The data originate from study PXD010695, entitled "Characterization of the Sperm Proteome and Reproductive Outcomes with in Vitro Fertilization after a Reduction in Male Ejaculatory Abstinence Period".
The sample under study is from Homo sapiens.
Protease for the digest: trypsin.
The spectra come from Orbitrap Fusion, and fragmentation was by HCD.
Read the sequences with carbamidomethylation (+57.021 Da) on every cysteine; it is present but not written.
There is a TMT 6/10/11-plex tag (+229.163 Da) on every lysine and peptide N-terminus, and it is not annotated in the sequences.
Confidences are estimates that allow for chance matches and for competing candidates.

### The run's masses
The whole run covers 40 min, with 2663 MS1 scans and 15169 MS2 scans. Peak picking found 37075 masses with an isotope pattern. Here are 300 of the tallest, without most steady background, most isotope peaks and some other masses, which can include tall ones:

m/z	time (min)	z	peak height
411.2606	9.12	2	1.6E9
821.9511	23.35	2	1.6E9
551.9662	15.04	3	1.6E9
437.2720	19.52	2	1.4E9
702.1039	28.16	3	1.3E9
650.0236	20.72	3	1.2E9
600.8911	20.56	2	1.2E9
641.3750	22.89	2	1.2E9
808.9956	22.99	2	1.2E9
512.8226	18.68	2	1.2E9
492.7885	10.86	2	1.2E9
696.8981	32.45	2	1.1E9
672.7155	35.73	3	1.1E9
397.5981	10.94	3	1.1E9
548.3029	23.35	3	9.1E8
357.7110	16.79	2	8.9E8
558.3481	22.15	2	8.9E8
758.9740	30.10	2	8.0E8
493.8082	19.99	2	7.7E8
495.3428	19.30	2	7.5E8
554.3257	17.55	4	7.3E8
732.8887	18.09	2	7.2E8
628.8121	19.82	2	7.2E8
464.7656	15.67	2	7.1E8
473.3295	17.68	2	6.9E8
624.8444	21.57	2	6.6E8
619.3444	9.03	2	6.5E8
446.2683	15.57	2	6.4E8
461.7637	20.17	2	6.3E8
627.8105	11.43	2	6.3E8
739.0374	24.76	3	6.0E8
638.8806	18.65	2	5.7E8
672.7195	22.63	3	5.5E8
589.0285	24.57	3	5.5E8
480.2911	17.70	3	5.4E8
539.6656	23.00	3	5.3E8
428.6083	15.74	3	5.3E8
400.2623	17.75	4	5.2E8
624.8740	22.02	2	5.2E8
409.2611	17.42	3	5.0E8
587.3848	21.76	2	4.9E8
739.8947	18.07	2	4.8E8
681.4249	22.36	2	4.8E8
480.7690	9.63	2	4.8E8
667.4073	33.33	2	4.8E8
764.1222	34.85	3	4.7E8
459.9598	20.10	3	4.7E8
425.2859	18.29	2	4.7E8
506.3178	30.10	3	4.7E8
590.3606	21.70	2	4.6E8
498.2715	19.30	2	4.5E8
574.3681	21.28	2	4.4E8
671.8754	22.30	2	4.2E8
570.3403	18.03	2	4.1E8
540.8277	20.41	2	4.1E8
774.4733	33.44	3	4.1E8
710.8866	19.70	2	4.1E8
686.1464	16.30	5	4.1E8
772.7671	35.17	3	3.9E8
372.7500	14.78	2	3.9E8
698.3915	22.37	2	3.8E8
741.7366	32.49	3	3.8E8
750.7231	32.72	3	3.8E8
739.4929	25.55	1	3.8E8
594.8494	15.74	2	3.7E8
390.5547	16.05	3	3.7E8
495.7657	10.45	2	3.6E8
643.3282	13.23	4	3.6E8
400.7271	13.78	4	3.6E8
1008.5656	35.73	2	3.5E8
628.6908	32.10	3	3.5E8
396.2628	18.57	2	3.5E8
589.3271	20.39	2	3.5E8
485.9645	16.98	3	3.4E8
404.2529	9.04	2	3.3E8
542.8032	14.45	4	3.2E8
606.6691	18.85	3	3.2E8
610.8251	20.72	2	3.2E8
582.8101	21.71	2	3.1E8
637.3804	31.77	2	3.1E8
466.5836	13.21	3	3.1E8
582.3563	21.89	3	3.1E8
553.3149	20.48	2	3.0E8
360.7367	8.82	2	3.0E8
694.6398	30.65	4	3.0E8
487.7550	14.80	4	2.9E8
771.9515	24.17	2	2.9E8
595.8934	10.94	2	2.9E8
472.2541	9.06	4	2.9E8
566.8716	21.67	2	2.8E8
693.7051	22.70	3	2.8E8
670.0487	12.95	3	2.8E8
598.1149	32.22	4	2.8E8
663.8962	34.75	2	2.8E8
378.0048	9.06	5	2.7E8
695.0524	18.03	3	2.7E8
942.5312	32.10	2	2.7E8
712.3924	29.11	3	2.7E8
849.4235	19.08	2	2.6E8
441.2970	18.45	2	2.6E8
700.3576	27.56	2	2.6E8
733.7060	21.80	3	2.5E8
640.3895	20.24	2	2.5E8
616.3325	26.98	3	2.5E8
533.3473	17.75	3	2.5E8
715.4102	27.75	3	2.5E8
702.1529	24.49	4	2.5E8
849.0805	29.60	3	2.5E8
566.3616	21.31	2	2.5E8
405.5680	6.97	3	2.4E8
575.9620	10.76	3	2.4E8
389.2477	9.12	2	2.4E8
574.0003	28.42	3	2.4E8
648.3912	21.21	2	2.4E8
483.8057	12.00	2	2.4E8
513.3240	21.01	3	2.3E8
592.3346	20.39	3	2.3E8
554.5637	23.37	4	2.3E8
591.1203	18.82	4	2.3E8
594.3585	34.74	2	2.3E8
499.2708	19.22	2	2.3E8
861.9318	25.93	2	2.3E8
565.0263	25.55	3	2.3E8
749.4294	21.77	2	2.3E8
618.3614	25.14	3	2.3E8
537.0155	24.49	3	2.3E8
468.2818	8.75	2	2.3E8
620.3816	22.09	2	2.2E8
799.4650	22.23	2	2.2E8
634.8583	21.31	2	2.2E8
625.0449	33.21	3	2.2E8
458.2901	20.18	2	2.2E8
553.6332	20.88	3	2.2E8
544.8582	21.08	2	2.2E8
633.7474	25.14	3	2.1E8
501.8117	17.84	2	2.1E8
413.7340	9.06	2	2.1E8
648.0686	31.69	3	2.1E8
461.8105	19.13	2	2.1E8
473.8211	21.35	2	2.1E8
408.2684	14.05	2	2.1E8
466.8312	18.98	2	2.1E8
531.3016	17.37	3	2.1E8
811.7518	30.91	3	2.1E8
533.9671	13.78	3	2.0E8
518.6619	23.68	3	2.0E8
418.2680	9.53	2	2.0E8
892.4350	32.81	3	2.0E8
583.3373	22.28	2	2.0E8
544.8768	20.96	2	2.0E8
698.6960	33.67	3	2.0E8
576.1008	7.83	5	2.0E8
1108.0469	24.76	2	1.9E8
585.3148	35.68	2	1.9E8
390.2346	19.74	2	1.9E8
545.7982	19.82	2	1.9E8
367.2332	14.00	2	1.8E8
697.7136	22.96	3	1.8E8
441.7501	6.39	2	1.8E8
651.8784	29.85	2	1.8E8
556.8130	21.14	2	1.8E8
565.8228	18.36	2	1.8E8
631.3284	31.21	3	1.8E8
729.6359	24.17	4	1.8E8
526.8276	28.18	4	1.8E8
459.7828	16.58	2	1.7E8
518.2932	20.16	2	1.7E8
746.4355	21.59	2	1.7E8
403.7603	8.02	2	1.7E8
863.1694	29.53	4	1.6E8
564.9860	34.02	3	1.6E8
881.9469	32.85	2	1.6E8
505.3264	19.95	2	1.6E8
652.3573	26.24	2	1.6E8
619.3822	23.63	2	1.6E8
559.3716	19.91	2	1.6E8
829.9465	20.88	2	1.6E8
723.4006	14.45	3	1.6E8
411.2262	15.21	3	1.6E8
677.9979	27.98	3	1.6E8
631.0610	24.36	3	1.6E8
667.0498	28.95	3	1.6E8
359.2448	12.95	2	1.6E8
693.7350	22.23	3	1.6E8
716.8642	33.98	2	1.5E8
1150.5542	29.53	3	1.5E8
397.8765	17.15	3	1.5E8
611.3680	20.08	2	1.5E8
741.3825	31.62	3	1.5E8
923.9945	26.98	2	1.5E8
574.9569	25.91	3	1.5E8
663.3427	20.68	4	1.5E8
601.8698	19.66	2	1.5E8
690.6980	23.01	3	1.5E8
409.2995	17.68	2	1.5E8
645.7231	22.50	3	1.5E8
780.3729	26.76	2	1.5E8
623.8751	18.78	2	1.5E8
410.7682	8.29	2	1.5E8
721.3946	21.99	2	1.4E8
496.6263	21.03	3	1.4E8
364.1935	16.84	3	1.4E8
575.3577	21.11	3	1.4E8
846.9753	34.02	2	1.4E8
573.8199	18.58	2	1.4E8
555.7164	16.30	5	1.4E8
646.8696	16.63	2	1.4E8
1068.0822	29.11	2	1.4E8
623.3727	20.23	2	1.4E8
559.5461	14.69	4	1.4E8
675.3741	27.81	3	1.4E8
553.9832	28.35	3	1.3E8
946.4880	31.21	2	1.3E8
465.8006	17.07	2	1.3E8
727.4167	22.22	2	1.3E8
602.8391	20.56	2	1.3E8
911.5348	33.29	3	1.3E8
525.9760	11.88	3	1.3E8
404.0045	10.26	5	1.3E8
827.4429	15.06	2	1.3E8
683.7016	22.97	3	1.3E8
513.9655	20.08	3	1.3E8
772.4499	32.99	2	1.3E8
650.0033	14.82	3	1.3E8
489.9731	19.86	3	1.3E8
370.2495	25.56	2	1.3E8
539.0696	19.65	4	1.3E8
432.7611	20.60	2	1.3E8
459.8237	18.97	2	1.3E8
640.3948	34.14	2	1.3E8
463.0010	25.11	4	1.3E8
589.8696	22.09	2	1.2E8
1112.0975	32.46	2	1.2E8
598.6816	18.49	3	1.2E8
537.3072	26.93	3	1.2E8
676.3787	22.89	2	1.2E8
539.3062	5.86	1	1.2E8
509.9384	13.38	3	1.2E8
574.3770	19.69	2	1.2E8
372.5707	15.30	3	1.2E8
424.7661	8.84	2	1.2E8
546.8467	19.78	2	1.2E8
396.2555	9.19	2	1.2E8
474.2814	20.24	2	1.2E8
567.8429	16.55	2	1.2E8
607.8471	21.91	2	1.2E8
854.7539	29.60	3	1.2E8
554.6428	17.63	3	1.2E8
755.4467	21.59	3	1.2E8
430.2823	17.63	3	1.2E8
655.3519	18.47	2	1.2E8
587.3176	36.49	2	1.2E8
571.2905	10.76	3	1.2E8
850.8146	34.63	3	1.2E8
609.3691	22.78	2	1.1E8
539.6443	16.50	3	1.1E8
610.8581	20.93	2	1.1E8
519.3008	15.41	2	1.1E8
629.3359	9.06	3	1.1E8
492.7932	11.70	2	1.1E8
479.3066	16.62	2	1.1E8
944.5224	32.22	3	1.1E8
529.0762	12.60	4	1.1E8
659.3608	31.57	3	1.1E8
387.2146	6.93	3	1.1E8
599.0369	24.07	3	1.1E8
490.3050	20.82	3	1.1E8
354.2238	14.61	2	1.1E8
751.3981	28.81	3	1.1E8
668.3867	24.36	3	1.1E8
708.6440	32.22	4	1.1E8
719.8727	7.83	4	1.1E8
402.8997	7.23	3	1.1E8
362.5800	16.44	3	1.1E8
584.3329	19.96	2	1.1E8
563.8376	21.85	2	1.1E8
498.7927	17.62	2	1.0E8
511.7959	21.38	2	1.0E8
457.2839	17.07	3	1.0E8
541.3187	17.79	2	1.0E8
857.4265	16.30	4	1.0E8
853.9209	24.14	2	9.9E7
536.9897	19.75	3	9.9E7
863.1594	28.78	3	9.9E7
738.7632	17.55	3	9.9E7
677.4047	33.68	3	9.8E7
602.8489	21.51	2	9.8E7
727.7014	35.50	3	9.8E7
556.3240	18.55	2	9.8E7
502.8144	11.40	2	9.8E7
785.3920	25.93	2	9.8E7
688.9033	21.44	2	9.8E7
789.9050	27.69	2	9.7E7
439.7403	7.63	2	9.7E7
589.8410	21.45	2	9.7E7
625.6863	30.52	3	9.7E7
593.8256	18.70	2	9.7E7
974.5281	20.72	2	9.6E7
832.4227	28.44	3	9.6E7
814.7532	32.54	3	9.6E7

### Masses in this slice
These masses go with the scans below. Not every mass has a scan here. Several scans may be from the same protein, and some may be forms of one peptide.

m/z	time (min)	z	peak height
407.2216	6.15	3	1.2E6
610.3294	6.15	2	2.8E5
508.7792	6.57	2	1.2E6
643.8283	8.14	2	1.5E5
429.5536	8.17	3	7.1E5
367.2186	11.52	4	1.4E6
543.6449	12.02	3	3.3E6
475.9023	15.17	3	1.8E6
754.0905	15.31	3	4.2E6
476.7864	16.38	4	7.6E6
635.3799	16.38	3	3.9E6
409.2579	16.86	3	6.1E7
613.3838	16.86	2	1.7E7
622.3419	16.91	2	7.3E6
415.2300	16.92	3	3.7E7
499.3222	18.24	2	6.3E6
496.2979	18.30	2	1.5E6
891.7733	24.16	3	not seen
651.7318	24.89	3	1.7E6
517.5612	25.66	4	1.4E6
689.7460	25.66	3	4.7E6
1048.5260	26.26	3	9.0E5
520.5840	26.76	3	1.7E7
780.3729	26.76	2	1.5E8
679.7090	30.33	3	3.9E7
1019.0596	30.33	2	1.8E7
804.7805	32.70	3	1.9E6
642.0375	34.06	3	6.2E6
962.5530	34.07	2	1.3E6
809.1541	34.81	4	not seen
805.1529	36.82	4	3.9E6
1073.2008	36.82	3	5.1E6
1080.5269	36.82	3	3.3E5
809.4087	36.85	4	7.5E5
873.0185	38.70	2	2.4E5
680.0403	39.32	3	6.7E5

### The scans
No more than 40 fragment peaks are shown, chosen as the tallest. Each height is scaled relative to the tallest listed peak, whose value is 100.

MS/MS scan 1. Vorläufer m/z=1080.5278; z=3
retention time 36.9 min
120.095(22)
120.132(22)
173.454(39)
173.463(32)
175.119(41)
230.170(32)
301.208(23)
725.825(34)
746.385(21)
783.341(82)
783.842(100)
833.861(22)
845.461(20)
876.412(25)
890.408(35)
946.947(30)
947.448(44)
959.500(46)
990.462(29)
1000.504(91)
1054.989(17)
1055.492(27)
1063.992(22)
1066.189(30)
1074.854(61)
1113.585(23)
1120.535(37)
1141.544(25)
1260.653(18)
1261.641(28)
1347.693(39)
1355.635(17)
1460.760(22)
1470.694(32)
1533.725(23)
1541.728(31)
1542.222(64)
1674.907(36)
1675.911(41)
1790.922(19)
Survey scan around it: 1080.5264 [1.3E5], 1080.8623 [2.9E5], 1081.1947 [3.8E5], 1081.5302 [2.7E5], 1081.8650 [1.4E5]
ID: ATENTVNPCPDDTLISFLPLAHMFER with a sodium ion in place of a proton (+21.982 Da) (unlocalised), tentative
Protein: Long-chain-fatty-acid--CoA ligase 1 (ACSL1, P33121), if the peptide is right
Assignments: 175.119 y1; 230.170 whole tag; 301.208 b1; 746.385 b5; 845.461 b6; 959.500 b7; 1000.504 y8; 1074.854 precursor-NH3+++; 1113.585 y9; 1260.653 y10; 1347.693 y11; 1460.760 y12; 1674.907 y14; 1675.911 y14 isotope

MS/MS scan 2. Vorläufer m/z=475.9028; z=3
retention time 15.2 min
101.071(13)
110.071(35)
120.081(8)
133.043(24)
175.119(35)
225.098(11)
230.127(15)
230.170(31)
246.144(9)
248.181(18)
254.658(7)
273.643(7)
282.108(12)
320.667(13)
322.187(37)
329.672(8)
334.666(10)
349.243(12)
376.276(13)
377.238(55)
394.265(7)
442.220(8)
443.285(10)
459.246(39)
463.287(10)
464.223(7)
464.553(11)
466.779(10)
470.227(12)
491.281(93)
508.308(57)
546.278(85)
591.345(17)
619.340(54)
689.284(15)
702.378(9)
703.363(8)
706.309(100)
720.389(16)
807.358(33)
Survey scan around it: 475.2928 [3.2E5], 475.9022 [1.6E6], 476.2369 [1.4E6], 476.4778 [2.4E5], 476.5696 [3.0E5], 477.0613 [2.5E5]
ID: FNQTCSHFR, confident
Protein: Protein mono-ADP-ribosyltransferase PARP14 (PARP14, Q460N5)
Assignments: 101.071 Imm-Q; 110.071 Imm-H; 120.081 Imm-F; 133.043 Imm-C(cam); 175.119 y1; 225.098 SH internal; 230.127 y3++; 230.170 whole tag; 273.643 y4++; 322.187 y2; 349.243 a1; 377.238 b1; 442.220 y3-NH3; 459.246 y3; 463.287 a2; 470.227 precursor-NH3+++; 491.281 b2; 546.278 y4; 591.345 a3; 619.340 b3; 689.284 y5-NH3; 702.378 b4-H2O; 703.363 b4-NH3; 706.309 y5; 720.389 b4; 807.358 y6

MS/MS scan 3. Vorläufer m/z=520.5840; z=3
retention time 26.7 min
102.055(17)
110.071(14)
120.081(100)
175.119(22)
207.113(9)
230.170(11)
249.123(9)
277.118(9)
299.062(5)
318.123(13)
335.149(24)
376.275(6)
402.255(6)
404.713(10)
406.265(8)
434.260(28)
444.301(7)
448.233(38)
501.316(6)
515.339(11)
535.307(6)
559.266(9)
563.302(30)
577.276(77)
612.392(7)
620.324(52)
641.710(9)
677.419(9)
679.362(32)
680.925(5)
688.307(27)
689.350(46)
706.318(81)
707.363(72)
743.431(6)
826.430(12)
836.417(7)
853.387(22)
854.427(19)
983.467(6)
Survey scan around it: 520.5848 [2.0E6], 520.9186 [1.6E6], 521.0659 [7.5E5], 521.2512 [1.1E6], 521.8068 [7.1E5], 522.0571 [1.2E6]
ID: GFEGSFEELCR, confident
Protein: Long-chain-fatty-acid--CoA ligase 1 (ACSL1, P33121)
Assignments: 102.055 Imm-E; 120.081 Imm-F; 175.119 y1; 230.170 whole tag; 249.123 FE-CO internal; 277.118 FE internal; 318.123 y2-NH3; 335.149 y2; 406.265 a2; 434.260 b2; 448.233 y3; 535.307 a3; 559.266 y4-H2O; 563.302 b3; 577.276 y4; 620.324 b4; 679.362 a5; 688.307 y5-H2O; 689.350 b5-H2O; 706.318 y5; 707.363 b5; 826.430 a6; 836.417 b6-H2O; 853.387 y6; 854.427 b6; 983.467 b7

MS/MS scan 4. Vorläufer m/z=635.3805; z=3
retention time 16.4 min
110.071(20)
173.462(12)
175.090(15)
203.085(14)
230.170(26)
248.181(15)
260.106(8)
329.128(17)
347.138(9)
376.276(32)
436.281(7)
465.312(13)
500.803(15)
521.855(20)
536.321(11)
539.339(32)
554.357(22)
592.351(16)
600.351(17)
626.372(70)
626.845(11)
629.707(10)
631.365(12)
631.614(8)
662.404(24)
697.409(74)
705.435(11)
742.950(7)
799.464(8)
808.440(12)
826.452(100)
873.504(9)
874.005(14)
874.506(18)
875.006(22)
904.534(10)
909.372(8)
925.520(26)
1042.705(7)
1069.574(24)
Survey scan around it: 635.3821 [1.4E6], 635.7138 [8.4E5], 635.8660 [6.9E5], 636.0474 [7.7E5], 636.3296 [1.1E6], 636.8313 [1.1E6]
ID: KFHEAQLSEK, confident
Protein: Nuclear pore complex protein Nup155 (NUP155, O75694)
Assignments: 110.071 Imm-H; 230.170 whole tag; 376.276 y1; 436.281 b3++; 500.803 b4++; 536.321 b5++; 592.351 y3; 600.351 b6++; 629.707 precursor-NH3+++; 705.435 y4; 904.534 y6

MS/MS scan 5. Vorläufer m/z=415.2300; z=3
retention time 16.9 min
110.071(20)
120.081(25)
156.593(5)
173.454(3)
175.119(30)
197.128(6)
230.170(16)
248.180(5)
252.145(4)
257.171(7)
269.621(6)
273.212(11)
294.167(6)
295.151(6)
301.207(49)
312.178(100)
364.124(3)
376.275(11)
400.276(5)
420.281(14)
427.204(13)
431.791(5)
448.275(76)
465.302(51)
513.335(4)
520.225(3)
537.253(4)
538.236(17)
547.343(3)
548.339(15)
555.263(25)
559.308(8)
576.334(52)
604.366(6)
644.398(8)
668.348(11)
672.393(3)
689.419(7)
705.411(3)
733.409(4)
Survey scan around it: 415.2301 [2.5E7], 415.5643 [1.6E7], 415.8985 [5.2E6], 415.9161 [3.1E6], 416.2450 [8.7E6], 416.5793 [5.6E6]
ID: AFQLQDHR, confident
Protein: Serine/threonine-protein phosphatase with EF-hands 1 (PPEF1, O14829)
Assignments: 110.071 Imm-H; 120.081 Imm-F; 156.593 y2++; 175.119 y1; 230.170 whole tag; 269.621 y4-NH3++; 273.212 a1; 294.167 y2-H2O; 295.151 y2-NH3; 301.207 b1; 312.178 y2; 420.281 a2; 427.204 y3; 448.275 b2; 537.253 y4-H2O; 538.236 y4-NH3; 548.339 a3; 555.263 y4; 559.308 b3-NH3; 576.334 b3; 668.348 y5; 672.393 b4-NH3; 689.419 b4

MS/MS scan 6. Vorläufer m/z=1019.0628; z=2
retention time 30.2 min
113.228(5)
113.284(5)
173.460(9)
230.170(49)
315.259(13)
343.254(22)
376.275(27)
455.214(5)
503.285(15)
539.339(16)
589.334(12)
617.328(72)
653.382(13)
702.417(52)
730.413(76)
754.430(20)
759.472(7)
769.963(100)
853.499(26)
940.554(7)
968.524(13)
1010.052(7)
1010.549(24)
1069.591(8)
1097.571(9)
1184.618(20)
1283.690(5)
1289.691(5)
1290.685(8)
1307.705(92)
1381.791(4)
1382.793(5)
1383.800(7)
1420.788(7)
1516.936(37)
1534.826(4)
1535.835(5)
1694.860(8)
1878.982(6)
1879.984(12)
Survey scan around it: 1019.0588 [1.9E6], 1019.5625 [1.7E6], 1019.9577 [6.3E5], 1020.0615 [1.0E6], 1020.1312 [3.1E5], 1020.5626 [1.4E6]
ID: LCNIPLEDVTNYK, confident
Protein: Stabilizer of axonemal microtubules 1 (SAXO1, Q8IYX7)
Assignments: 230.170 whole tag; 315.259 a1; 343.254 b1; 376.275 y1; 455.214 PLED internal; 503.285 b2; 539.339 y2; 589.334 a3; 617.328 b3; 653.382 y3; 702.417 a4; 730.413 b4; 754.430 y4; 853.499 y5; 940.554 b6; 968.524 y6; 1010.052 precursor-H2O++; 1010.549 precursor-NH3++; 1069.591 b7; 1097.571 y7; 1184.618 b8; 1283.690 b9; 1289.691 y9-H2O; 1290.685 y9-NH3; 1307.705 y9; 1420.788 y10; 1534.826 y11; 1535.835 y11 isotope; 1694.860 y12

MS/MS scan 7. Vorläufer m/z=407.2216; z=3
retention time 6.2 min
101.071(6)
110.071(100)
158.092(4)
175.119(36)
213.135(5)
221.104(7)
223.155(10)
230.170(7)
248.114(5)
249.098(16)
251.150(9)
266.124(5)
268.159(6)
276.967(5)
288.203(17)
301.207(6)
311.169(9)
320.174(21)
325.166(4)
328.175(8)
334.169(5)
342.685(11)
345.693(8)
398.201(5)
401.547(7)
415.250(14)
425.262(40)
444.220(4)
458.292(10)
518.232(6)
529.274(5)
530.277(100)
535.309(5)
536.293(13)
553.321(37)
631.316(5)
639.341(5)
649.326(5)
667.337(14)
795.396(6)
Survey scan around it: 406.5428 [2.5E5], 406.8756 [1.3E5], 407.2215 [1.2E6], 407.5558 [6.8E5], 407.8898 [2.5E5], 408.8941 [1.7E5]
ID: ANDHQHIR, confident
Protein: Galactose-1-phosphate uridylyltransferase (GALT, P07902)
Assignments: 101.071 Imm-Q; 110.071 Imm-H; 158.092 y1-NH3; 175.119 y1; 213.135 y3++; 223.155 HI-CO internal; 230.170 whole tag; 251.150 HI internal; 266.124 HQ internal; 288.203 y2; 301.207 b1; 325.166 b4-H2O++; 334.169 b4++; 345.693 y5++; 398.201 b5++; 401.547 precursor-NH3+++; 415.250 b2; 425.262 y3; 530.277 b3; 535.309 y4-H2O; 536.293 y4-NH3; 553.321 y4; 639.341 a4; 649.326 b4-H2O; 667.337 b4; 795.396 b5

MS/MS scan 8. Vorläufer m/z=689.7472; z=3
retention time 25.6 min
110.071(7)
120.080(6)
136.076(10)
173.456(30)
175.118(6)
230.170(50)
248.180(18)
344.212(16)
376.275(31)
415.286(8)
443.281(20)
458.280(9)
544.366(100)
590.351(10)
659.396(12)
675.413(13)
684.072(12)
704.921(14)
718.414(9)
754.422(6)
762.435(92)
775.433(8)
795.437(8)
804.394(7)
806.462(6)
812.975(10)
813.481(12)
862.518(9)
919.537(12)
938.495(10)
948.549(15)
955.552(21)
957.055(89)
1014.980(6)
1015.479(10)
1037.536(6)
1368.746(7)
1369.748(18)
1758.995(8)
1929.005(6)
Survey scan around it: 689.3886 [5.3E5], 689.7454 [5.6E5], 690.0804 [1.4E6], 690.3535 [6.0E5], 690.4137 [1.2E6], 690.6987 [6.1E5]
ID: NVFQGYLKDPAK, confident
Protein: Long-chain-fatty-acid--CoA ligase 1 (ACSL1, P33121)
Assignments: 120.080 Imm-F; 136.076 Imm-Y; 230.170 whole tag; 344.212 b1; 376.275 y1; 415.286 a2; 443.281 b2; 544.366 y3; 590.351 b3; 659.396 y4; 675.413 y8++; 684.072 precursor-NH3+++; 704.921 b8++; 718.414 b4; 762.435 b9++; 775.433 b5; 812.975 y10++; 813.481 y10++ isotope; 862.518 y11++; 938.495 b6

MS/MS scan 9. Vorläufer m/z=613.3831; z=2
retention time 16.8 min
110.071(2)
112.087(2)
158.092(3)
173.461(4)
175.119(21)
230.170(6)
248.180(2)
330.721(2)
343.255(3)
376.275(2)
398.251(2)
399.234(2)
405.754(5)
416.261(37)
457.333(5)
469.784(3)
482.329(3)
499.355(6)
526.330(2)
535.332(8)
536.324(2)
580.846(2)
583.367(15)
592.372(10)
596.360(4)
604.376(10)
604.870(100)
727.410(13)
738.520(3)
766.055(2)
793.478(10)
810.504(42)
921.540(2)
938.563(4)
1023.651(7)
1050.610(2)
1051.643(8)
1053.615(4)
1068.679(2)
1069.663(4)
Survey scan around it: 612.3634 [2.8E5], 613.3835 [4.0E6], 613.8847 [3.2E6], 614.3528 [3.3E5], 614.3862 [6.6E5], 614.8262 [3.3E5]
ID: LRPVDQLR, confident
Protein: Nuclear pore complex protein Nup155 (NUP155, O75694)
Assignments: 112.087 Imm-R-NH3; 158.092 y1-NH3; 175.119 y1; 230.170 whole tag; 343.255 b1; 398.251 y3-H2O; 399.234 y3-NH3; 405.754 b5++; 416.261 y3; 469.784 b6++; 482.329 b2-NH3; 499.355 b2; 526.330 b7++; 604.376 precursor-H2O++; 604.870 precursor-NH3++; 727.410 y6; 793.478 b5-NH3; 810.504 b5; 921.540 b6-NH3; 938.563 b6; 1023.651 a7; 1051.643 b7

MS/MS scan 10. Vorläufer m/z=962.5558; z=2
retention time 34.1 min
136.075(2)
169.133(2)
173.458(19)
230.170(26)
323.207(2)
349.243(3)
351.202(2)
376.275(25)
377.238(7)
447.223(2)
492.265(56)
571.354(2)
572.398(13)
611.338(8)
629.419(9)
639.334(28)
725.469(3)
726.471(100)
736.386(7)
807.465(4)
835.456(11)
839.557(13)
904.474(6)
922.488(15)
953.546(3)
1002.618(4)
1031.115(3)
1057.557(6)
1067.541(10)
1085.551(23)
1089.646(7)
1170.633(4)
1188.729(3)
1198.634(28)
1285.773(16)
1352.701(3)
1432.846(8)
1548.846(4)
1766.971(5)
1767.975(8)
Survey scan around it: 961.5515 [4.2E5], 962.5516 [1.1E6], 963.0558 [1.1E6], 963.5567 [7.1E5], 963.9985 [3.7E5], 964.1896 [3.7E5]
ID: FDFPVSYLPGPVK, confident
Protein: Sphingomyelin phosphodiesterase 4 (SMPD4, Q9NXE4)
Assignments: 136.075 Imm-Y; 230.170 whole tag; 349.243 a1; 351.202 PGPV internal; 376.275 y1; 377.238 b1; 447.223 PVSY internal; 492.265 b2; 572.398 y3; 611.338 a3; 629.419 y4; 639.334 b3; 726.471 y5; 736.386 b4; 807.465 a5; 835.456 b5; 839.557 y6; 904.474 b6-H2O; 922.488 b6; 953.546 precursor-H2O++; 1002.618 y7; 1057.557 a7; 1067.541 b7-H2O; 1085.551 b7; 1089.646 y8; 1170.633 a8; 1188.729 y9; 1198.634 b8; 1285.773 y10; 1352.701 b10; 1432.846 y11

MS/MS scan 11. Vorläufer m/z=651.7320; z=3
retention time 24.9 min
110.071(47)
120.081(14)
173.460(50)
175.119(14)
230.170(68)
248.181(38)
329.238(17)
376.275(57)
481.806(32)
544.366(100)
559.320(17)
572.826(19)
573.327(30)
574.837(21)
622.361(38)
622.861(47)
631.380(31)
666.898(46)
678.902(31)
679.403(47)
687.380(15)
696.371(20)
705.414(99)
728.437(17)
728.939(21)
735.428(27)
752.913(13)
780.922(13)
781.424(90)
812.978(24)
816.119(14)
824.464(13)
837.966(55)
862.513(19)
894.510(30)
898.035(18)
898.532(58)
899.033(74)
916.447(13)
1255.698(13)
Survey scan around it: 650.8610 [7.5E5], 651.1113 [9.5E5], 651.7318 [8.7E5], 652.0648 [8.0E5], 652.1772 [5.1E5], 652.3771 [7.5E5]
Compared with scan 8, the neutral mass is about 114.05 Da lighter. Recurring here: scan 8's y1, y3 and y10++. Moved by the same mass, divided by the ion's charge: scan 8's b2 to 329.238 (b1 here), b9++ to 705.414 (b8++ here).
ID: VFQGYLKDPAK, tentative
Protein: Long-chain-fatty-acid--CoA ligase 1 (ACSL1, P33121), if the peptide is right
Assignments: 120.081 Imm-F; 230.170 whole tag; 329.238 b1; 376.275 y1; 544.366 y3; 666.898 y8-NH3++; 705.414 b8++; 812.978 y10++

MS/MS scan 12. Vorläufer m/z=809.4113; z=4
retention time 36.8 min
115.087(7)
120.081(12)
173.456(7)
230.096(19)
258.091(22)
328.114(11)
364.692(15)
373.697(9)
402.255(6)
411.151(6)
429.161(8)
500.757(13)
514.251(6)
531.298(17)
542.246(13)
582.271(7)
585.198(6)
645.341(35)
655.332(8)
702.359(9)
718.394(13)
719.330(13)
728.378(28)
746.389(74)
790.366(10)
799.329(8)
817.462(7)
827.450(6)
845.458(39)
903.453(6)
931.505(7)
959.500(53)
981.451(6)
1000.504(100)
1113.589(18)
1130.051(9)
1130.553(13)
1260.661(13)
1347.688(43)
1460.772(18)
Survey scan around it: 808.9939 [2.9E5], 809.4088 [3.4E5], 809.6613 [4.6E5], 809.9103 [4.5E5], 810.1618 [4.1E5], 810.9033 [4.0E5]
ID: ATENTVNP[Oxidation]CPDDTLISFLPLAHMFER with an M+1 precursor, tentative / ATENTVNPCP[Oxidation]DDTLISFLPLAHMFER with an M+1 precursor, tentative
The doubt is over which residue is modified.
Protein: Long-chain-fatty-acid--CoA ligase 1 (ACSL1, P33121)
Assignments for the first candidate: 120.081 Imm-F; 230.096 CP-CO internal; 258.091 CP internal; 328.114 PDD internal; 402.255 b2; 429.161 PDDT internal; 500.757 y8++; 531.298 b3; 542.246 PDDTL internal; 582.271 y4; 645.341 b4; 655.332 PDDTLI internal; 718.394 a5; 719.330 y5; 728.378 b5-H2O; 746.389 b5; 790.366 y6; 817.462 a6; 827.450 b6-H2O; 845.458 b6; 903.453 y7; 931.505 a7; 959.500 b7; 1000.504 y8; 1113.589 y9; 1260.661 y10; 1347.688 y11; 1460.772 y12

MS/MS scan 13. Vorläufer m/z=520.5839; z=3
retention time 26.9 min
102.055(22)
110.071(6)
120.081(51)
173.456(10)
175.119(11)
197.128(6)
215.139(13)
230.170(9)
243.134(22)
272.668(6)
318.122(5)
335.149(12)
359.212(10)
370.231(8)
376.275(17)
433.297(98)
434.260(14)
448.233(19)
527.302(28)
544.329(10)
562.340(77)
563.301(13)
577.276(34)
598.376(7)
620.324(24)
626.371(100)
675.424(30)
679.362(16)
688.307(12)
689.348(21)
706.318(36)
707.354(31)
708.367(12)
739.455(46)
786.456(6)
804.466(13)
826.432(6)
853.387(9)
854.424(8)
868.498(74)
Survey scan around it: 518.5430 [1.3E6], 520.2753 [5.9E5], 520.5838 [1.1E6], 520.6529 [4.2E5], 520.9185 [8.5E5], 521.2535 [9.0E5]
The same precursor as scan 3 and at about the same time. Shared peaks include scan 3's b5, b6, y1, y2, y3, y4, y5 and y6.
ID: GFEGSFEELCR, confident
Protein: Long-chain-fatty-acid--CoA ligase 1 (ACSL1, P33121)
Assignments: 102.055 Imm-E; 120.081 Imm-F; 175.119 y1; 230.170 whole tag; 318.122 y2-NH3; 335.149 y2; 434.260 b2; 448.233 y3; 563.301 b3; 577.276 y4; 620.324 b4; 679.362 a5; 688.307 y5-H2O; 689.348 b5-H2O; 706.318 y5; 707.354 b5; 826.432 a6; 853.387 y6; 854.424 b6

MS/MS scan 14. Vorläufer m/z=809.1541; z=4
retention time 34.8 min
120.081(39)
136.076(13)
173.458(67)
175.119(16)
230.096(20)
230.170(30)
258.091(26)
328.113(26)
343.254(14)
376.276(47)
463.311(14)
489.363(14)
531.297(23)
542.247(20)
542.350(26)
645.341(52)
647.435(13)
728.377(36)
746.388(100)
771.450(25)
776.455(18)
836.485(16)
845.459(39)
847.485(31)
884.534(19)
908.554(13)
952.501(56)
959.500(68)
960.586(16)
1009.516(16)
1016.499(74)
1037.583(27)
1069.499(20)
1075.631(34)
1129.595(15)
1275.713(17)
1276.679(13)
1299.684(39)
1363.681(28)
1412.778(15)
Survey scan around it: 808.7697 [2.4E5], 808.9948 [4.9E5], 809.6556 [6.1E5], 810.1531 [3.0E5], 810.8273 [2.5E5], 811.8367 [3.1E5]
ID: ATENTVNPCPDDTLISFLPLAHM[Oxidation]FER, fairly confident
Protein: Long-chain-fatty-acid--CoA ligase 1 (ACSL1, P33121)
Assignments: 120.081 Imm-F; 175.119 y1; 230.096 PC-CO internal; 230.170 whole tag; 258.091 PC internal; 328.113 PDD internal; 531.297 b3; 542.247 PDDTL internal; 645.341 b4; 728.377 b5-H2O; 746.388 b5; 845.459 b6; 952.501 y8-CH4SO; 959.500 b7; 1009.516 y17++; 1016.499 y8; 1129.595 y9; 1299.684 y11-CH4SO; 1363.681 y11; 1412.778 y12-CH4SO

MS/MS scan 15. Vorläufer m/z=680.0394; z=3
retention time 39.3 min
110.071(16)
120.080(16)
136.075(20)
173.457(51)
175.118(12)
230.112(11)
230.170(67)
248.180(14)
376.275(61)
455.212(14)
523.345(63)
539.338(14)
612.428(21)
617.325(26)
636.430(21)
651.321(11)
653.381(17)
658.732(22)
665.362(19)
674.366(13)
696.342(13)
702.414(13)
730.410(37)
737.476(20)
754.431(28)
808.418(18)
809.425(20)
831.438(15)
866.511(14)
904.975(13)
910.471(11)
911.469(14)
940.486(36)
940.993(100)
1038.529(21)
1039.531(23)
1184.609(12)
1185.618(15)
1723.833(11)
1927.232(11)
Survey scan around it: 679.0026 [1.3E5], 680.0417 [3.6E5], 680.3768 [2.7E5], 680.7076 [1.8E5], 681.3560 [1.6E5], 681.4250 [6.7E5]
ID: LCNIPLEDVTNYK with an M+1 precursor, fairly confident
Protein: Stabilizer of axonemal microtubules 1 (SAXO1, Q8IYX7)
Assignments: 136.075 Imm-Y; 230.170 whole tag; 376.275 y1; 455.212 PLED internal; 539.338 y2; 617.325 b3; 653.381 y3; 702.414 a4; 730.410 b4; 754.431 y4; 1184.609 b8; 1185.618 b8 isotope

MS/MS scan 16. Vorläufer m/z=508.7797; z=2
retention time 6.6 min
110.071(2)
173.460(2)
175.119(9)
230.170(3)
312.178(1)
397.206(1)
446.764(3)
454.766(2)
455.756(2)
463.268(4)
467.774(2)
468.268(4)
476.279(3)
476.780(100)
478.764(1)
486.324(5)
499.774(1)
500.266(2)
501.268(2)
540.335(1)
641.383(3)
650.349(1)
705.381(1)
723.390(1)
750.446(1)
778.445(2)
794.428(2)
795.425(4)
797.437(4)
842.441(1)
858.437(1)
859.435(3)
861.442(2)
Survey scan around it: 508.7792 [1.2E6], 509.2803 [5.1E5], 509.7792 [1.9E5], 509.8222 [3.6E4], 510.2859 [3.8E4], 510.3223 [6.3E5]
ID: GAM[Oxidation]VTHR, fairly confident
Protein: Long-chain-fatty-acid--CoA ligase 1 (ACSL1, P33121)
Assignments: 110.071 Imm-H; 175.119 y1; 230.170 whole tag; 312.178 y2; 476.780 precursor-CH4SO++; 499.774 precursor-H2O++; 500.266 precursor-NH3++; 540.335 b4-CH4SO; 641.383 b5-CH4SO; 705.381 b5; 778.445 b6-CH4SO; 842.441 b6

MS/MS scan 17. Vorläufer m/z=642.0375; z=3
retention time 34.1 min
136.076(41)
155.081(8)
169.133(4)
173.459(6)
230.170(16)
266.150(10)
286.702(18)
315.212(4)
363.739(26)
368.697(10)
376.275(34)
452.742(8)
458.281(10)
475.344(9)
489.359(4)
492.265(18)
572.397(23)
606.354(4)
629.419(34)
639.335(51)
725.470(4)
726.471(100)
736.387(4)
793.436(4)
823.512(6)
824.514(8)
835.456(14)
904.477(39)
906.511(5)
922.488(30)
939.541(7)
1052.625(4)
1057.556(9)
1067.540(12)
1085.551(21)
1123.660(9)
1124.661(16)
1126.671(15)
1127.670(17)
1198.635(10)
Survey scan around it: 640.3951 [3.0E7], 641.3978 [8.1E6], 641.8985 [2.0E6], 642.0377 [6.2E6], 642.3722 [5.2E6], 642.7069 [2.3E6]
The same neutral mass as scan 10, at another charge and at about the same time. Recurring here: scan 10's b5, b6, b7, b8, y1, y3, y4 and y5.
ID: FDFPVSYLPGPVK, confident
Protein: Sphingomyelin phosphodiesterase 4 (SMPD4, Q9NXE4)
Assignments: 136.076 Imm-Y; 155.081 PG internal; 230.170 whole tag; 286.702 y3++; 315.212 y4++; 363.739 y5++; 376.275 y1; 475.344 y2; 492.265 b2; 572.397 y3; 629.419 y4; 639.335 b3; 726.471 y5; 736.387 b4; 835.456 b5; 904.477 b6-H2O; 922.488 b6; 1057.556 a7; 1067.540 b7-H2O; 1085.551 b7; 1198.635 b8

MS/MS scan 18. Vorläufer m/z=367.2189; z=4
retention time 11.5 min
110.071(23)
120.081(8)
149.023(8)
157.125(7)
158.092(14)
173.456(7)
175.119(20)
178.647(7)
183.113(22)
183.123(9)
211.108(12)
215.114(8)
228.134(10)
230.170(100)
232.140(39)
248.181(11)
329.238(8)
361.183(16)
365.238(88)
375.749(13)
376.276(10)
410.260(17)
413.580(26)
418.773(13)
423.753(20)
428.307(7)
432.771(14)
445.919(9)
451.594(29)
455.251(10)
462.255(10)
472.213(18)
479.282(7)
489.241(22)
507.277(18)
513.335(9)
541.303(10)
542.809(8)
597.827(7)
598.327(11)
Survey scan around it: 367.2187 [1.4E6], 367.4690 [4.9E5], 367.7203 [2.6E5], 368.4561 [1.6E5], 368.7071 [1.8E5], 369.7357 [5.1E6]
ID: no peptide assigned

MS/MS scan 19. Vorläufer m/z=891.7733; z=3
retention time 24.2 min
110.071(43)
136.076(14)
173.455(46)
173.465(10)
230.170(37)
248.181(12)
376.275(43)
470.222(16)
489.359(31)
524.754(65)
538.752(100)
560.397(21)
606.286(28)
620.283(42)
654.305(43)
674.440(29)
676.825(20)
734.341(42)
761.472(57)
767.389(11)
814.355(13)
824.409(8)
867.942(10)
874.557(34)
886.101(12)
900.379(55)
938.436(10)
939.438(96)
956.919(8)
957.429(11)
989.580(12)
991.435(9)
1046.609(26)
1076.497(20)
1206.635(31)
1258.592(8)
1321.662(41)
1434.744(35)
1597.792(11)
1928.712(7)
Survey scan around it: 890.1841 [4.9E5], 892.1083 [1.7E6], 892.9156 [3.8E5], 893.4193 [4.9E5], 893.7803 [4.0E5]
ID: GHDDLGDHYLDCGDLSNALK, confident
Protein: COP9 signalosome complex subunit 1 (GPS1, Q13098)
Assignments: 110.071 Imm-H; 136.076 Imm-Y; 230.170 whole tag; 376.275 y1; 470.222 b7++; 489.359 y2; 538.752 b8++; 560.397 y3; 620.283 b9++; 654.305 b4; 674.440 y4; 676.825 b10++; 734.341 b11++; 761.472 y5; 767.389 b5; 814.355 b12++; 824.409 b6; 867.942 y13++; 874.557 y6; 886.101 precursor-NH3+++; 900.379 b14++; 939.438 b7; 956.919 b15++; 957.429 b15++ isotope; 989.580 y7; 991.435 b16-H2O++; 1046.609 y8; 1076.497 b8; 1206.635 y9; 1321.662 y10; 1434.744 y11

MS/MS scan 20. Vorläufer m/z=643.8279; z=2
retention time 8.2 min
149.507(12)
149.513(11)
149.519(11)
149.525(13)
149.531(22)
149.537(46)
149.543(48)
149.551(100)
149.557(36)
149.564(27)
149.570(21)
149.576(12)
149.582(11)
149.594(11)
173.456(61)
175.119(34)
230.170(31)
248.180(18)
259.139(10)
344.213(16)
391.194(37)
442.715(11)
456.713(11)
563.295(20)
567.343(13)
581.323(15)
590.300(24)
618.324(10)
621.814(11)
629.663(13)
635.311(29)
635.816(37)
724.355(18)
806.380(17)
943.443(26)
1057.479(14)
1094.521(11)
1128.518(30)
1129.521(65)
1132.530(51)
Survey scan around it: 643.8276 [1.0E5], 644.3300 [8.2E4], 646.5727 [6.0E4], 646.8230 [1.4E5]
ID: NHNEGMVTR, confident
Protein: Secretogranin-1 (CHGB, P05060)
Assignments: 175.119 y1; 230.170 whole tag; 259.139 y2-NH3; 344.213 b1; 391.194 b5++; 456.713 b6++; 563.295 y5; 635.311 precursor-NH3++; 635.816 precursor-NH3++ isotope; 724.355 b4; 806.380 y7; 943.443 y8; 1094.521 b8-H2O

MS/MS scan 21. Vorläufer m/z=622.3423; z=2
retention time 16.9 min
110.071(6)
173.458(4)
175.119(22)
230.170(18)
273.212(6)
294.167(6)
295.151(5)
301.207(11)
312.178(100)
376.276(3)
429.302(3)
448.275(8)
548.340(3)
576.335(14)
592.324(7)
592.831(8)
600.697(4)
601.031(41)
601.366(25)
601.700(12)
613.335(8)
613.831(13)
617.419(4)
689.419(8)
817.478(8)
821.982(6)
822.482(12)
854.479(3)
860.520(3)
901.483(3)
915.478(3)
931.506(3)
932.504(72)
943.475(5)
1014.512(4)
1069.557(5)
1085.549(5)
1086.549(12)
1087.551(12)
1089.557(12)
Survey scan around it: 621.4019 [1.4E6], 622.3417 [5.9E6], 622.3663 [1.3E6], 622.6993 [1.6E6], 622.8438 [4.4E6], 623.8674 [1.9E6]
The same neutral mass as scan 5, in a different charge state and at about the same time. The peaks in common include that scan's b1, b2, b3, b4, y1 and y2.
ID: AFQLQDHR, confident
Protein: Serine/threonine-protein phosphatase with EF-hands 1 (PPEF1, O14829)
Assignments: 110.071 Imm-H; 175.119 y1; 230.170 whole tag; 273.212 a1; 294.167 y2-H2O; 295.151 y2-NH3; 301.207 b1; 312.178 y2; 448.275 b2; 548.340 a3; 576.335 b3; 613.335 precursor-H2O++; 613.831 precursor-NH3++; 689.419 b4; 817.478 b5; 915.478 b6-NH3; 932.504 b6; 943.475 y7; 1069.557 b7

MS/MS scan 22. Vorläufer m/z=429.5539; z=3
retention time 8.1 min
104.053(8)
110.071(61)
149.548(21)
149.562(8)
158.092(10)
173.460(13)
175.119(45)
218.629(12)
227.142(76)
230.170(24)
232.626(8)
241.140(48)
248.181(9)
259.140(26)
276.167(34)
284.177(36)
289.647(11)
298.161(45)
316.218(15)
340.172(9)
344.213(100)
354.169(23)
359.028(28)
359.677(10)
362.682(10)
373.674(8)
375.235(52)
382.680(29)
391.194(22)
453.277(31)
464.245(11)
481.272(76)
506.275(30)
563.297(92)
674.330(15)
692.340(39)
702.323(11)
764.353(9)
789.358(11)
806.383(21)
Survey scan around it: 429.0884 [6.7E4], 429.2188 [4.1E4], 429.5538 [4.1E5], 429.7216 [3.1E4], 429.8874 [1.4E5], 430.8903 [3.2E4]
The same neutral mass as scan 20, in a different charge state and at about the same time. The peaks in common include scan 20's b1, b5++, y1, y5 and y7.
ID: NHNEGMVTR, confident
Protein: Secretogranin-1 (CHGB, P05060)
Assignments: 104.053 Imm-M; 110.071 Imm-H; 158.092 y1-NH3; 175.119 y1; 230.170 whole tag; 232.626 b2-NH3++; 241.140 b2++; 259.140 y2-NH3; 276.167 y2; 289.647 b3-NH3++; 298.161 b3++; 316.218 a1; 344.213 b1; 354.169 b4-NH3++; 362.682 b4++; 375.235 y3; 382.680 b5-NH3++; 391.194 b5++; 453.277 a2; 464.245 b2-NH3; 481.272 b2; 506.275 y4; 563.297 y5; 674.330 y6-H2O; 692.340 y6; 764.353 b5-NH3; 789.358 y7-NH3; 806.383 y7

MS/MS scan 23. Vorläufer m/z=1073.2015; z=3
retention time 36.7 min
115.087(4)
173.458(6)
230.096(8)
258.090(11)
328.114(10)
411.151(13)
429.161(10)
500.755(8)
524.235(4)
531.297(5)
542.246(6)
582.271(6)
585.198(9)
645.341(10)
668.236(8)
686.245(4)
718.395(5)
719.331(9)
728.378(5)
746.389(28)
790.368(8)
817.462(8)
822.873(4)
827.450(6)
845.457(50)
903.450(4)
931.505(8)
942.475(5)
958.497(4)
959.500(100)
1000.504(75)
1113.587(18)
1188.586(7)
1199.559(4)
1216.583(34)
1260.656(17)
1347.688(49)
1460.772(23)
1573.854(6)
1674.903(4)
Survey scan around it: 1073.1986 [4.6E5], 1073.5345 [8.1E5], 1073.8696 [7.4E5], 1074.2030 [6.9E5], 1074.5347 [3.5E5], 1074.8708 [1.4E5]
Compared with scan 14, this peptide measures about 16.00 Da lighter. Shared peaks include scan 14's b3, b4, b5, b6 and b7. Moved by the same mass: scan 14's y8 to 1000.504, y9 to 1113.587, y11 to 1347.688.
ID: ATENTVNPCPDDTLISFLPLAHMFER, confident
Protein: Long-chain-fatty-acid--CoA ligase 1 (ACSL1, P33121)
Assignments: 230.096 PC-CO internal; 258.090 PC internal; 328.114 PDD internal; 429.161 PDDT internal; 500.755 y8++; 531.297 b3; 542.246 PDDTL internal; 582.271 y4; 585.198 PCPDD internal; 645.341 b4; 686.245 PCPDDT internal; 718.395 a5; 719.331 y5; 728.378 b5-H2O; 746.389 b5; 790.368 y6; 817.462 a6; 827.450 b6-H2O; 845.457 b6; 903.450 y7; 931.505 a7; 942.475 b7-NH3; 959.500 b7; 1000.504 y8; 1113.587 y9; 1188.586 a9; 1199.559 b9-NH3; 1216.583 b9; 1260.656 y10; 1347.688 y11; 1460.772 y12; 1573.854 y13; 1674.903 y14

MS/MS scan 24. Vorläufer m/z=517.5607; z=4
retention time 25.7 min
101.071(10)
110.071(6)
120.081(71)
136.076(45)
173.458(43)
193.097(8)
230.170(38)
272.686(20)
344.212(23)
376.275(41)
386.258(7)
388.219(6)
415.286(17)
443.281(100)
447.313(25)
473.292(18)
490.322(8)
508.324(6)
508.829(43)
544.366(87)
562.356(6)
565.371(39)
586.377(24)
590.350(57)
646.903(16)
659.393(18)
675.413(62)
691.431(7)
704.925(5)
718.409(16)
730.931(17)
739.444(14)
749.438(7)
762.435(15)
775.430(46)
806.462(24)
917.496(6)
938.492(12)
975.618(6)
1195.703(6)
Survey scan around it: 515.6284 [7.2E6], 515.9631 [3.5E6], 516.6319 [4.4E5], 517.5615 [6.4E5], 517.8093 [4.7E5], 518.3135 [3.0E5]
The same neutral mass as scan 8, in a different charge state and at about the same time. Recurring here: that scan's b5, b6, b8++, b9++, y1, y3, y4 and y8++.
ID: NVFQGYLKDPAK, confident
Protein: Long-chain-fatty-acid--CoA ligase 1 (ACSL1, P33121)
Assignments: 101.071 Imm-Q; 120.081 Imm-F; 136.076 Imm-Y; 230.170 whole tag; 272.686 y3++; 344.212 b1; 376.275 y1; 415.286 a2; 443.281 b2; 447.313 y2; 473.292 KD internal; 508.829 y5++; 544.366 y3; 562.356 a3; 565.371 y6++; 586.377 LKD internal; 590.350 b3; 646.903 y7++; 659.393 y4; 675.413 y8++; 691.431 GYLK internal; 704.925 b8++; 718.409 b4; 730.931 y9-NH3++; 739.444 y9++; 749.438 YLKD internal; 762.435 b9++; 775.430 b5; 938.492 b6

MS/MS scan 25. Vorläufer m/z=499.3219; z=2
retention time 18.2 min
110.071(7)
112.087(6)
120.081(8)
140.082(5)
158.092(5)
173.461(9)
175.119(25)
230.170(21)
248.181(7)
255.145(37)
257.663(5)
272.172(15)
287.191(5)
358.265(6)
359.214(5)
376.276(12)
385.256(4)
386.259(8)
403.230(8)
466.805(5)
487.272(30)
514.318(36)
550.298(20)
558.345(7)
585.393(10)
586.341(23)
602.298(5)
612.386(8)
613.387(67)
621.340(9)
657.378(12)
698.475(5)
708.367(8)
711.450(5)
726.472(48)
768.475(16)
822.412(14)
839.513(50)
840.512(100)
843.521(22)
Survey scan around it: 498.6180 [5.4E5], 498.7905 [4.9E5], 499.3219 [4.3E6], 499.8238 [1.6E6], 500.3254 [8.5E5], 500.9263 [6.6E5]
ID: GVQVLPR, confident
Protein: Gephyrin (GPHN, Q9NQX3)
Assignments: 112.087 Imm-R-NH3; 158.092 y1-NH3; 175.119 y1; 230.170 whole tag; 255.145 y2-NH3; 272.172 y2; 287.191 b1; 358.265 a2; 385.256 y3; 386.259 b2; 514.318 b3; 585.393 a4; 612.386 y5; 613.387 b4; 698.475 a5; 711.450 y6; 726.472 b5

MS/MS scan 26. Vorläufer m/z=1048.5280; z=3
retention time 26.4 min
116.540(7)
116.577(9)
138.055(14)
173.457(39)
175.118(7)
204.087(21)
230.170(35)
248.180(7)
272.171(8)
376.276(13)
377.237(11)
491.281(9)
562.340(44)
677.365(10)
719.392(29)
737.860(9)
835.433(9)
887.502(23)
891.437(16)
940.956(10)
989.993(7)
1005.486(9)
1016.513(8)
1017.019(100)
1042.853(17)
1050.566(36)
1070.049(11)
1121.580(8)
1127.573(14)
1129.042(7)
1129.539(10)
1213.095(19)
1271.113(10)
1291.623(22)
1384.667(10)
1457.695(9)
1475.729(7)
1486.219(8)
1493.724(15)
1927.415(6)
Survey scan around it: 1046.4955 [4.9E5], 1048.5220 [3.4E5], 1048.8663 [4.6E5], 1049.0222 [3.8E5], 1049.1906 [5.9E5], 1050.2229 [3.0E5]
ID: FNIDGN[Deamidated]NERPSPPPNVDYPLDGEK, fairly confident / FNIDGNN[Deamidated]ERPSPPPNVDYPLDGEK, doubtful
The doubt is over which residue is modified.
Protein: Actin-related protein 10 (ACTR10, Q9NZ32)
Assignments for the first candidate: 230.170 whole tag; 376.276 y1; 377.237 b1; 491.281 b2; 562.340 y3; 677.365 y4; 719.392 b4; 737.860 b11++; 835.433 y13++; 887.502 y6; 891.437 b6; 989.993 b16++; 1005.486 b7; 1042.853 precursor-NH3+++; 1050.566 y7; 1070.049 y17++; 1129.042 b18++; 1129.539 b18++ isotope; 1213.095 y20++; 1291.623 b21++; 1457.695 b11-NH3

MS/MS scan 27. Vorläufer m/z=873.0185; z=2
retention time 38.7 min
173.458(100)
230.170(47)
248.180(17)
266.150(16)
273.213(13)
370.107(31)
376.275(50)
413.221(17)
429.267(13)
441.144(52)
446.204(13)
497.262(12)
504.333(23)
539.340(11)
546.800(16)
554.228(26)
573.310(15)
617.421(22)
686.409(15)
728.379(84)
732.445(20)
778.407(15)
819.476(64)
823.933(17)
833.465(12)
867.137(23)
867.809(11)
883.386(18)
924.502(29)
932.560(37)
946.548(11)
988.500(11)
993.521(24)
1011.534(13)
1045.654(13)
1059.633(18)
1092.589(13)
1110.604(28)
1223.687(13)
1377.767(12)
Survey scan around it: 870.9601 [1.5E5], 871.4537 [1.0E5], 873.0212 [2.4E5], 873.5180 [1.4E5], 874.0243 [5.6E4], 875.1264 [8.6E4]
ID: LDDLFLIFYK, fairly confident
Protein: Serine/threonine-protein phosphatase with EF-hands 1 (PPEF1, O14829)
Assignments: 230.170 whole tag; 376.275 y1; 539.340 y2; 573.310 b3; 686.409 y3; 833.465 b5; 946.548 b6; 1059.633 b7

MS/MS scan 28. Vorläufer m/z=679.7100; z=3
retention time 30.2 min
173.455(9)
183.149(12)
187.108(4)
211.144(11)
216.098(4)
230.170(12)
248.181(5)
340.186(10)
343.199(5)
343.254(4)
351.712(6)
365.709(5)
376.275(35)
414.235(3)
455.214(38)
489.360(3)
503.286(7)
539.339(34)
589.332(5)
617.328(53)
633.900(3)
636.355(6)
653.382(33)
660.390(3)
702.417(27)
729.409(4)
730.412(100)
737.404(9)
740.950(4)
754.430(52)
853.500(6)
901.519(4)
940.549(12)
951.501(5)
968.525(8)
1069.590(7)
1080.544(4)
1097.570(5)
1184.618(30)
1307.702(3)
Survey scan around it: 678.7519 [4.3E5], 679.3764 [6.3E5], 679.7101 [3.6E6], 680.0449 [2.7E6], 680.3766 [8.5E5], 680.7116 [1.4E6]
Same neutral mass as scan 6, in a different charge state and at about the same time. Recurring here: scan 6's y1, y2, y3, y4, y5, y6, y7 and y9.
ID: LCNIPLEDVTNYK, confident
Protein: Stabilizer of axonemal microtubules 1 (SAXO1, Q8IYX7)
Assignments: 183.149 IP-CO internal; 211.144 IP internal; 216.098 TN internal; 230.170 whole tag; 340.186 PLE internal; 343.254 b1; 376.275 y1; 455.214 PLED internal; 503.286 b2; 539.339 y2; 589.332 a3; 617.328 b3; 636.355 y3-NH3; 653.382 y3; 702.417 a4; 730.412 b4; 737.404 y4-NH3; 754.430 y4; 853.500 y5; 940.549 b6; 951.501 y6-NH3; 968.525 y6; 1069.590 b7; 1080.544 y7-NH3; 1097.570 y7; 1184.618 b8; 1307.702 y9

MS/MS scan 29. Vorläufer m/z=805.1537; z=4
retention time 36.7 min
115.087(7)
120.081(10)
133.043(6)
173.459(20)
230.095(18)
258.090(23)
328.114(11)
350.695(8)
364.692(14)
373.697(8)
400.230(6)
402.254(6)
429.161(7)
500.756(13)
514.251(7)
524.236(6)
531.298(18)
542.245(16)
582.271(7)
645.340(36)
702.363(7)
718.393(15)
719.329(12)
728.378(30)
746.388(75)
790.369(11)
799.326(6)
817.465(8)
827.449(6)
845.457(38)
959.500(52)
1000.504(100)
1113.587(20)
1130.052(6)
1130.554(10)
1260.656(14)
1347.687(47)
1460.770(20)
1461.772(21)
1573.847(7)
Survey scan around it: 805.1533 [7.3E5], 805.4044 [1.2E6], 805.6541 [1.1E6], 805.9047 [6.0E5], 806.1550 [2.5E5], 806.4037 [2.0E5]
The same neutral mass as scan 23, at another charge and at about the same time. Recurring here: that scan's y6, y8, y8++, y9, y10, y11, y12 and y13.
ID: ATENTVNPCPDDTLISFLPLAHMFER, confident
Protein: Long-chain-fatty-acid--CoA ligase 1 (ACSL1, P33121)
Assignments: 120.081 Imm-F; 133.043 Imm-C(cam); 230.095 PC-CO internal; 258.090 PC internal; 328.114 PDD internal; 402.254 b2; 429.161 PDDT internal; 500.756 y8++; 531.298 b3; 542.245 PDDTL internal; 582.271 y4; 645.340 b4; 718.393 a5; 719.329 y5; 728.378 b5-H2O; 746.388 b5; 790.369 y6; 817.465 a6; 827.449 b6-H2O; 845.457 b6; 959.500 b7; 1000.504 y8; 1113.587 y9; 1130.052 y19++; 1130.554 y19++ isotope; 1260.656 y10; 1347.687 y11; 1460.770 y12; 1461.772 y12 isotope; 1573.847 y13

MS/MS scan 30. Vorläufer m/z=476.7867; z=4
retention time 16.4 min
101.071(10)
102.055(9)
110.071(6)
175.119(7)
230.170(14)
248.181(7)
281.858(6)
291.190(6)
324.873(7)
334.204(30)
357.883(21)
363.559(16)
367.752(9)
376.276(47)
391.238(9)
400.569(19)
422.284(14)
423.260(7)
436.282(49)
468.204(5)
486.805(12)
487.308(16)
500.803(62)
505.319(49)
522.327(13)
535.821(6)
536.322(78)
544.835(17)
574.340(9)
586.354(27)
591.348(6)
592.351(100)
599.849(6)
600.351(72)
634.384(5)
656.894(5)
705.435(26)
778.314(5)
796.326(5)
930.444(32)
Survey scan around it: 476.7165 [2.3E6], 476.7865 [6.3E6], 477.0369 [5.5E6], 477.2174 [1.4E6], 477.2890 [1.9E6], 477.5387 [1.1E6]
Same neutral mass as scan 4, in a different charge state and at about the same time. Recurring here: scan 4's b3++, b4++, b5++, b6++, y1, y3 and y4.
ID: KFHEAQLSEK, confident
Protein: Nuclear pore complex protein Nup155 (NUP155, O75694)
Assignments: 101.071 Imm-Q; 102.055 Imm-E; 110.071 Imm-H; 230.170 whole tag; 291.190 b3+++; 334.204 b4+++; 357.883 b5+++; 367.752 b2++; 376.276 y1; 400.569 b6+++; 436.282 b3++; 487.308 y2-H2O; 500.803 b4++; 505.319 y2; 536.322 b5++; 574.340 y3-H2O; 591.348 b6-H2O++; 592.351 y3; 600.351 b6++; 656.894 b7++; 705.435 y4

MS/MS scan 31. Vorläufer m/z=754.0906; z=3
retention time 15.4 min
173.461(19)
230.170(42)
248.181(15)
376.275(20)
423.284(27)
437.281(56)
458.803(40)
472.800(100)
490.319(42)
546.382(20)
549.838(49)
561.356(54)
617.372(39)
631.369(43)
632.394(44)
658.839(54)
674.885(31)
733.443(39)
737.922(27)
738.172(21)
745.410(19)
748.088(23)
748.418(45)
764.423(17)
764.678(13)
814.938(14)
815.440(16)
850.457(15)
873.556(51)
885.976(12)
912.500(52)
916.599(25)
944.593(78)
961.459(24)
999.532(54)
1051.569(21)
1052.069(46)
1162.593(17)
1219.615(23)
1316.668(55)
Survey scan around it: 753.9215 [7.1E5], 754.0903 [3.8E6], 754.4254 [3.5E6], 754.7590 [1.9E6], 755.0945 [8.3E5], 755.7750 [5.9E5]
ID: no confident match

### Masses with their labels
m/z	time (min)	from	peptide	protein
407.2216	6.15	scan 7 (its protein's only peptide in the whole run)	ANDHQHIR	GALT (rests on one peptide)
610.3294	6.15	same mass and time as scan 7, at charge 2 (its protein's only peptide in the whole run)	ANDHQHIR	GALT (rests on one peptide)
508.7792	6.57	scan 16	GAM[Oxidation]VTHR	ACSL1
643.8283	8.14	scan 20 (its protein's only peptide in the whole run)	NHNEGMVTR	CHGB (rests on one peptide)
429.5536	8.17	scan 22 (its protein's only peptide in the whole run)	NHNEGMVTR	CHGB (rests on one peptide)
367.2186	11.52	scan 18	not assigned	-
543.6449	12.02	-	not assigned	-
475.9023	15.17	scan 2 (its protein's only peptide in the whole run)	FNQTCSHFR	PARP14 (rests on one peptide)
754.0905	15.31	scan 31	not assigned	-
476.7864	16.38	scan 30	KFHEAQLSEK	NUP155
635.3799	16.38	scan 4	KFHEAQLSEK	NUP155
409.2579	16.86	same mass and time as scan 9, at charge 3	LRPVDQLR	NUP155
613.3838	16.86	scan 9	LRPVDQLR	NUP155
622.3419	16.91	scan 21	AFQLQDHR	PPEF1
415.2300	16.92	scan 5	AFQLQDHR	PPEF1
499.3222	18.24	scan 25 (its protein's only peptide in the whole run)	GVQVLPR	GPHN (rests on one peptide)
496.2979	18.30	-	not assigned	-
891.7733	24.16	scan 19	GHDDLGDHYLDCGDLSNALK	GPS1
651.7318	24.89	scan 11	VFQGYLKDPAK (uncertain)	ACSL1, if the peptide is right
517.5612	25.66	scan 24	NVFQGYLKDPAK	ACSL1
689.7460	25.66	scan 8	NVFQGYLKDPAK	ACSL1
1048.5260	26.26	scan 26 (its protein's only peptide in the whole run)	FNIDGN[Deamidated]NERPSPPPNVDYPLDGEK (site uncertain)	ACTR10 (rests on one peptide)
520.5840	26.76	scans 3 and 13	GFEGSFEELCR	ACSL1
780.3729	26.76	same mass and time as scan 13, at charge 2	GFEGSFEELCR	ACSL1
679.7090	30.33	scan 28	LCNIPLEDVTNYK	SAXO1
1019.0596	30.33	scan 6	LCNIPLEDVTNYK	SAXO1
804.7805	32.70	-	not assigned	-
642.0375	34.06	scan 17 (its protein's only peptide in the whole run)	FDFPVSYLPGPVK	SMPD4 (rests on one peptide)
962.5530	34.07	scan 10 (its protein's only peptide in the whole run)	FDFPVSYLPGPVK	SMPD4 (rests on one peptide)
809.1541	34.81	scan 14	ATENTVNPCPDDTLISFLPLAHM[Oxidation]FER	ACSL1
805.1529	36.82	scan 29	ATENTVNPCPDDTLISFLPLAHMFER	ACSL1
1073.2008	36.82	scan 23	ATENTVNPCPDDTLISFLPLAHMFER	ACSL1
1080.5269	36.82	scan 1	ATENTVNPCPDDTLISFLPLAHMFER + a sodium ion in place of a proton (+21.982 Da) (site open) (only a guess)	ACSL1, if the peptide is right
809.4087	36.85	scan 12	ATENTVNP[Oxidation]CPDDTLISFLPLAHMFER with an M+1 precursor (site uncertain)	ACSL1
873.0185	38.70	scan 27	LDDLFLIFYK	PPEF1
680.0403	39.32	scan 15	LCNIPLEDVTNYK with an M+1 precursor	SAXO1

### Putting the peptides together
- Scans 3, 8, 12, 13, 14, 16, 23, 24 and 29: 4 peptides of Long-chain-fatty-acid--CoA ligase 1 (ACSL1, P33121). These scans cover residues 285-291, 303-328, 514-525 and 616-626 of its 698 residues. Scans 1 and 11 may belong here too.
- Scans 4, 9 and 30: 2 peptides of Nuclear pore complex protein Nup155 (NUP155, O75694). These scans cover residues 514-521 and 766-775 of its 1391 residues.
- Scans 5, 21 and 27: 2 peptides of Serine/threonine-protein phosphatase with EF-hands 1 (PPEF1, O14829). These scans cover residues 177-186 and 491-498 of its 653 residues.